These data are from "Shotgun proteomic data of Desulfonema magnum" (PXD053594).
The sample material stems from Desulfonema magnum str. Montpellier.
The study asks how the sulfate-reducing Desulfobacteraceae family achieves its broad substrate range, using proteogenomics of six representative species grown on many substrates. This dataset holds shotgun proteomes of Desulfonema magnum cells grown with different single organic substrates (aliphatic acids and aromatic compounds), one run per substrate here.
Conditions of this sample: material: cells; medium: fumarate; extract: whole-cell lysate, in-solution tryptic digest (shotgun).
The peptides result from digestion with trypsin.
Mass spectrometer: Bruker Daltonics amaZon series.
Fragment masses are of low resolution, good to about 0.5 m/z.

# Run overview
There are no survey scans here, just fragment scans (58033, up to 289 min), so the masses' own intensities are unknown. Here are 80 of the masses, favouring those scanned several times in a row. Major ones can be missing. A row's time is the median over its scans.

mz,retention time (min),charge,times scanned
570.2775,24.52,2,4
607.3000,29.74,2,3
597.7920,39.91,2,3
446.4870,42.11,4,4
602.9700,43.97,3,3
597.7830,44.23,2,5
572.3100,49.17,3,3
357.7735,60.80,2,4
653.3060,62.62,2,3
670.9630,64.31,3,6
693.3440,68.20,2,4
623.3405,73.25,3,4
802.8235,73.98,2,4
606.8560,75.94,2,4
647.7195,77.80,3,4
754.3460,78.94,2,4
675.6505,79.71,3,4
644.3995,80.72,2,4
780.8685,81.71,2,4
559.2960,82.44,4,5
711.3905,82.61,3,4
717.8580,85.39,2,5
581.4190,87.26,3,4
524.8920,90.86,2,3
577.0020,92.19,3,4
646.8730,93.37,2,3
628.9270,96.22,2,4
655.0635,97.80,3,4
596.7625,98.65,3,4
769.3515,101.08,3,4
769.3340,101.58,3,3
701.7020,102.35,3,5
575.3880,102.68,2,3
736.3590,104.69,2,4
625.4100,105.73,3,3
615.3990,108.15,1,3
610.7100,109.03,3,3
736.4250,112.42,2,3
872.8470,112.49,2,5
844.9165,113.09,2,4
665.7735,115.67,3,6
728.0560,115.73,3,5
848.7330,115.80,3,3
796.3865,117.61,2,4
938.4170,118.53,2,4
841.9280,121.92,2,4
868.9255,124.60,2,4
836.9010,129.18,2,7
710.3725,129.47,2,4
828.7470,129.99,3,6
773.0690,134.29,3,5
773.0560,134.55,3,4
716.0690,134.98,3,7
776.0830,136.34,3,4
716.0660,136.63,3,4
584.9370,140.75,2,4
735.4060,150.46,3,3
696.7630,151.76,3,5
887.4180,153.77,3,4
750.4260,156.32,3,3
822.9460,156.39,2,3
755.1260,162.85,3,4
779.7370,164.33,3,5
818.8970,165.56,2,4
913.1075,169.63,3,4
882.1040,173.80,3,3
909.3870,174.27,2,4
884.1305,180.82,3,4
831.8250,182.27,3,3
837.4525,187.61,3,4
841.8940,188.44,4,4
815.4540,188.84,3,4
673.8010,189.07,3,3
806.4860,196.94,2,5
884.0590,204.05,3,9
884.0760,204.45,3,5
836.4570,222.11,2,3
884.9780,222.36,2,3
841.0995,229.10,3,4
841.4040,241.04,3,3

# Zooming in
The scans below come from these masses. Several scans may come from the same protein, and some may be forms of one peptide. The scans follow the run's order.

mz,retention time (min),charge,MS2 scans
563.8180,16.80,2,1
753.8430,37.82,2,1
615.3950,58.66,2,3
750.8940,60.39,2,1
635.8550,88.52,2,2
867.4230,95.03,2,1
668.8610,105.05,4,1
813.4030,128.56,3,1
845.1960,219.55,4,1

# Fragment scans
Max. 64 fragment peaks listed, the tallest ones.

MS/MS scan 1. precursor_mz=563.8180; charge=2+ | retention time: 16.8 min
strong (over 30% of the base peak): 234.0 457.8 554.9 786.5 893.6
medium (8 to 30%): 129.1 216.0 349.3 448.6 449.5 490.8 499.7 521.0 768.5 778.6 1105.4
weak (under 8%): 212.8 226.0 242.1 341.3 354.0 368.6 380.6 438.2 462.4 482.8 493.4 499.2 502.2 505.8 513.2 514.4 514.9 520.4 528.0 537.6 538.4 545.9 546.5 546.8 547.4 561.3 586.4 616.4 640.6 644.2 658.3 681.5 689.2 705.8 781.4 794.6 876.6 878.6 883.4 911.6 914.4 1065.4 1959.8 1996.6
Peak identities:
234.0 → y2
349.3 → y3
561.3 → y5
786.5 → y7
457.8 → y8 2+
514.4 → y9 2+
341.3 → b3
778.6 → b7
893.6 → b8
490.8 → b9 2+
129.1 → y1-H2O
768.5 → y7-H2O
876.6 → b8-NH3
554.9 → p-H2O 2+
Ranked matches: {"VLKPKPDDSK": "99%"}

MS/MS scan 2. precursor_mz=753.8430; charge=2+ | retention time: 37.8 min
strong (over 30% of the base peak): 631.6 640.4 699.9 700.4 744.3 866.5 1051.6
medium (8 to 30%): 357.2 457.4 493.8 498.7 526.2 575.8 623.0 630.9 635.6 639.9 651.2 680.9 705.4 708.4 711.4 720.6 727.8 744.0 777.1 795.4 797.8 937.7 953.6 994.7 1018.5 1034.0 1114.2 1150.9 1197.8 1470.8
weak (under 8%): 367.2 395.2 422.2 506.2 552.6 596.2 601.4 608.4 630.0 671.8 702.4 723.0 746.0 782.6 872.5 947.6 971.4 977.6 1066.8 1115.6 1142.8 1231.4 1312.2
Peak identities:
367.2 → y3
635.6 → y5
795.4 → y6
866.5 → y7
937.7 → y8
994.7 → y9
1051.6 → y10
1150.9 → y11
357.2 → b3
872.5 → b9
1197.8 → b12
977.6 → y9-NH3
552.6 → b6-H2O
Ranked matches: {"VEQVGGAAC[+57.0215]HMGYK": "99%"}

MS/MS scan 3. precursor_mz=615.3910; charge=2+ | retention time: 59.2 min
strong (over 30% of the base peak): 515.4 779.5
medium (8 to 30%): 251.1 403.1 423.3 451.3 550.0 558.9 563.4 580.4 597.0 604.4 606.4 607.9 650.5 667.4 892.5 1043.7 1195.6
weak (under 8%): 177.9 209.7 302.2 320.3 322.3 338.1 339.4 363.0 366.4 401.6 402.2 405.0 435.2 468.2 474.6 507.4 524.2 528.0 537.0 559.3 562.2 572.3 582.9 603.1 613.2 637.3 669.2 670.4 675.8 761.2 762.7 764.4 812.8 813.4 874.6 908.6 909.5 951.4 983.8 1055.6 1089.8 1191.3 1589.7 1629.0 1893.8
Peak identities:
338.1 → y2
558.9 → y9 2+
779.5 → b7
892.5 → b8
1055.6 → b9
320.3 → y2-H2O
874.6 → b8-H2O
451.3 → y3 or b4-H2O
550.0 → y4 or y9-H2O 2+
606.4 → p-H2O 2+
Ranked matches: {"LKKVNPVLYR": "98%"}

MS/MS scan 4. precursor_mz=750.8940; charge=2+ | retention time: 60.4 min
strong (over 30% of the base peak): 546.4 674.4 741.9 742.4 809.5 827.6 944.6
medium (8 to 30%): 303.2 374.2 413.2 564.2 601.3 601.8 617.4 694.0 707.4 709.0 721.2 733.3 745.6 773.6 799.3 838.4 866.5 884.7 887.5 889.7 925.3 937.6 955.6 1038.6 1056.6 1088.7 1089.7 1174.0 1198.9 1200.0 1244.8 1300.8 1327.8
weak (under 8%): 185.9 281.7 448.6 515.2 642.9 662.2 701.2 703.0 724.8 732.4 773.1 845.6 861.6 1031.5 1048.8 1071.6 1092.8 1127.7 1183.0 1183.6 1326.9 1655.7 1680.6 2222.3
Peak identities:
303.2 → y2
374.2 → y3
546.4 → y5
617.4 → y6
674.4 → y7
773.6 → y8
887.5 → y9
944.6 → y10
1031.5 → y11
1088.7 → y12
601.3 → y13 2+
1300.8 → y14
413.2 → b4
827.6 → b9
884.7 → b10
955.6 → b11
1056.6 → b12
1127.7 → b13
1198.9 → b14
1326.9 → b15
1071.6 → y12-NH3
1183.6 → y13-H2O
809.5 → b9-H2O
866.5 → b10-H2O
937.6 → b11-H2O
1038.6 → b12-H2O
742.4 → p-H2O 2+
1089.7 → y12 13C
Ranked matches: {"VTVIGSGNVGATAAQR": "99%"}

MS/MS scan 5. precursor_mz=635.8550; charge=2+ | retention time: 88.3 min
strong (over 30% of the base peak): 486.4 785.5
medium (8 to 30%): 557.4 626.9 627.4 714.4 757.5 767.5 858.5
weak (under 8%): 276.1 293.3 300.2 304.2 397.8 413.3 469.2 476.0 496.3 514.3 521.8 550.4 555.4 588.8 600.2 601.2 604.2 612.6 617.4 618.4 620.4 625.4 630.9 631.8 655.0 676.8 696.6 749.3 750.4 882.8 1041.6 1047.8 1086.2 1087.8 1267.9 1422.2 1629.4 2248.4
Peak identities:
486.4 → y4
557.4 → y5
757.5 → y7
858.5 → y8
300.2 → b3
413.3 → b4
514.3 → b5
714.4 → b7
785.5 → b8
625.4 → b6-H2O
696.6 → b7-H2O
767.5 → b8-H2O
626.9 → p-H2O 2+
Ranked matches: {"ALDLTEAAPIEK": "99%"}

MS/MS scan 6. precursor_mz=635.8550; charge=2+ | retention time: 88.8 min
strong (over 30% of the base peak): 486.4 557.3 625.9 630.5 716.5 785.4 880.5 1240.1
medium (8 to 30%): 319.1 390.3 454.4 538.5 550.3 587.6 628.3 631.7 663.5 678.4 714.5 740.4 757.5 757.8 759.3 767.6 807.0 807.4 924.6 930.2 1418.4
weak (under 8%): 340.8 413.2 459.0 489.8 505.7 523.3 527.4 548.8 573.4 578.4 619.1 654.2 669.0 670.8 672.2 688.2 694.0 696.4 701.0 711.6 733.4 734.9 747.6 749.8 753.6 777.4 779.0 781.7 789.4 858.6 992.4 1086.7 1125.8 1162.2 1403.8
Same precursor as scan 5 and at about the same time. Recurring here: scan 5's b4, b7, b8, y4, y5, y7 and y8.
Peak identities:
486.4 → y4
557.3 → y5
628.3 → y6
757.5 → y7
858.6 → y8
1086.7 → y10
413.2 → b4
714.5 → b7
785.4 → b8
740.4 → y7-NH3
696.4 → b7-H2O
767.6 → b8-H2O
Ranked matches: {"ALDLTEAAPIEK": "98%"}

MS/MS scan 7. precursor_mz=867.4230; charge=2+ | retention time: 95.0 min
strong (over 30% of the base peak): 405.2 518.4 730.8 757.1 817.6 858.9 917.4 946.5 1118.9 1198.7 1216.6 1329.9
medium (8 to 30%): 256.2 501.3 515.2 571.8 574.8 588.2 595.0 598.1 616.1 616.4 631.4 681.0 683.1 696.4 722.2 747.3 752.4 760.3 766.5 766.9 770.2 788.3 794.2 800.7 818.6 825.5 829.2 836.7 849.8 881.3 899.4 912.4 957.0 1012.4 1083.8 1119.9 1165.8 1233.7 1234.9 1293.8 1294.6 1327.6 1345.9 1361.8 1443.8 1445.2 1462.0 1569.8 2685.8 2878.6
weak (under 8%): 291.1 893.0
Peak identities:
291.1 → y3
405.2 → y4
518.4 → y5
631.4 → y6
817.6 → y7
946.5 → y8
1118.9 → y10
1233.7 → y11
1361.8 → y12
730.8 → y13 2+
766.5 → y14 2+
501.3 → b5
616.1 → b6
788.3 → b8
917.4 → b9
1216.6 → b11
1329.9 → b12
1443.8 → b13
722.2 → y13-H2O 2+
256.2 → b3-H2O
770.2 → b8-H2O
899.4 → b9-H2O
1198.7 → b11-H2O
1569.8 → b15-H2O
588.2 → a6
760.3 → a8
858.9 → p-H2O 2+
818.6 → y7 13C
1119.9 → y10 13C
Ranked matches: {"TTAVQDGDEWILNGSK": "99%"}

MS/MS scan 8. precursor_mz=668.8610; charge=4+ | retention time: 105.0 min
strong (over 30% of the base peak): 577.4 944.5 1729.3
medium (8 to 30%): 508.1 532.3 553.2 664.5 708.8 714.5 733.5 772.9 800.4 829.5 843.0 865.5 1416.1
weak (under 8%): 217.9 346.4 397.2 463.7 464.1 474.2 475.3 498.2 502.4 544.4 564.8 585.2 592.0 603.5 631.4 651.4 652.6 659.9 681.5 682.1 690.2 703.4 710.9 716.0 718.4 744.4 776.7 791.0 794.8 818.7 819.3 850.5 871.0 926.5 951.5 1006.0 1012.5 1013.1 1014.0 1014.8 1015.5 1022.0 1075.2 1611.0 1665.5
Peak identities:
346.4 → y4
475.3 → y5
532.3 → y6
631.4 → y7
718.4 → y8
944.5 → y10
508.1 → y11 2+
564.8 → y12 2+
772.9 → b16 2+
1729.3 → b18
865.5 → b18 2+
577.4 → b18 3+
652.6 → b20 3+
714.5 → b22 3+
733.5 → b23 3+
776.7 → b24 3+
800.4 → b25 3+
819.3 → b26 3+
708.8 → b22-H2O 3+ or b22-NH3 3+
829.5 → b17 2+ or y9-H2O
843.0 → b27 3+ or y27-H2O 3+
664.5 → p-H2O 4+
Ranked matches: {"KVASVEIPVHAAGDLGIAPESVGEAGAK": "90%"}

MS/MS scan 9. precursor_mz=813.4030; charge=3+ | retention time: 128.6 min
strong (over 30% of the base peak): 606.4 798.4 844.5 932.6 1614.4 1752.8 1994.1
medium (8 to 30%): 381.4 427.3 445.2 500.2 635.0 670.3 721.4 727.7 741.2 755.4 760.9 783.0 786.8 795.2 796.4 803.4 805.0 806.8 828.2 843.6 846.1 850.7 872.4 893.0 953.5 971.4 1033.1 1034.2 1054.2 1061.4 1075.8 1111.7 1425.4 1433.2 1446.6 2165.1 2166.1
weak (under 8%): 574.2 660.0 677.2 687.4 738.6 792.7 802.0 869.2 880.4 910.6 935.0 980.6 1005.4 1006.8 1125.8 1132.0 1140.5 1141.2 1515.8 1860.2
Peak identities:
843.6 → y8
606.4 → y11 2+
721.4 → y13 2+
795.2 → y14 2+
932.6 → y16 2+
1994.1 → y17
1033.1 → y18 2+
2166.1 → y19
1140.5 → y20 2+
760.9 → y20 3+
445.2 → b5
574.2 → b6
687.4 → b7
798.4 → b14 2+
1061.4 → b19 2+
427.3 → b5-H2O
670.3 → b7-NH3
980.6 → b9-NH3
Ranked matches: {"ASNTAELYFDDVRIPSENVLGK": "99%"}

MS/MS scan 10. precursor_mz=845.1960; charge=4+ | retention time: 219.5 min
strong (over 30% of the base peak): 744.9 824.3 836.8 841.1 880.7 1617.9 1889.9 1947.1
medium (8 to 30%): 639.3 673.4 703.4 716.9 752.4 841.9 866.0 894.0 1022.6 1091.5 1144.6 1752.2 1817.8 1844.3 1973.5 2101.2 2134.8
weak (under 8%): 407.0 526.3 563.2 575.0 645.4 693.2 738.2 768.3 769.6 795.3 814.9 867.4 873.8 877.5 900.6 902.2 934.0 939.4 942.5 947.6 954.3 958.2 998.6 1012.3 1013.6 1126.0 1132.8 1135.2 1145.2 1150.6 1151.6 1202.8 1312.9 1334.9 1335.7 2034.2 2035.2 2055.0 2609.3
Peak identities:
900.6 → y7
744.9 → y13 2+
1617.9 → y14
866.0 → y15 2+
1844.3 → y16
1022.6 → y18 2+
2101.2 → y19
752.4 → b6
1091.5 → b9
575.0 → b10 2+
639.3 → b11 2+
1334.9 → b12
703.4 → b13 2+
824.3 → b15 2+
880.7 → b16 2+
1889.9 → b17
1947.1 → b18
2034.2 → b19
2134.8 → b20
1126.0 → b21 2+
769.6 → y6-H2O
1013.6 → y18-H2O 2+
1135.2 → y21-H2O 2+
841.1 → p-H2O 4+
2035.2 → b19 13C
Ranked matches: {"RADYFVPELGEGAEILEGSTDEVIEELIKR": "99%"}

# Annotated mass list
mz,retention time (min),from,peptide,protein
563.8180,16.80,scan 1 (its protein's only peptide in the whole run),VLKPKPDDSK,ilvE (rests on one peptide)
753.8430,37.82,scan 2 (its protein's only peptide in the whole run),VEQVGGAAC[+57.0215]HMGYK,hisI (rests on one peptide)
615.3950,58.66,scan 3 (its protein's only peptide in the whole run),LKKVNPVLYR,Uncharacterized protein (A0A975BLE7) (rests on one peptide)
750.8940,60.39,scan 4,VTVIGSGNVGATAAQR,mdh1
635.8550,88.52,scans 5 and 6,ALDLTEAAPIEK,mdh1
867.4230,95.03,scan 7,TTAVQDGDEWILNGSK,acdA3
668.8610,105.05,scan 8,KVASVEIPVHAAGDLGIAPESVGEAGAK,Electron transfer flavoprotein subunit beta (A0A975BGM3)
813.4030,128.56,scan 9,ASNTAELYFDDVRIPSENVLGK,acdA3
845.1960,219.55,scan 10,RADYFVPELGEGAEILEGSTDEVIEELIKR,Electron transfer flavoprotein subunit beta (A0A975BGM3)

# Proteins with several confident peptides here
- Scans 4, 5 and 6: 2 peptides of Malate dehydrogenase (mdh1, A0A975BMF4). These scans cover residues 5-20 and 43-54 of its 310 residues.
- Scans 7 and 9: 2 peptides of Cyclohexane-1-carbonyl-CoA dehydrogenase (acdA3, A0A975BLG8). These scans cover residues 139-154 and 209-230 of its 382 residues.
- Scans 8 and 10: 2 peptides of Electron transfer flavoprotein subunit beta (dnm_006990, A0A975BGM3). These scans cover residues 196-223 and 226-255 of its 263 residues.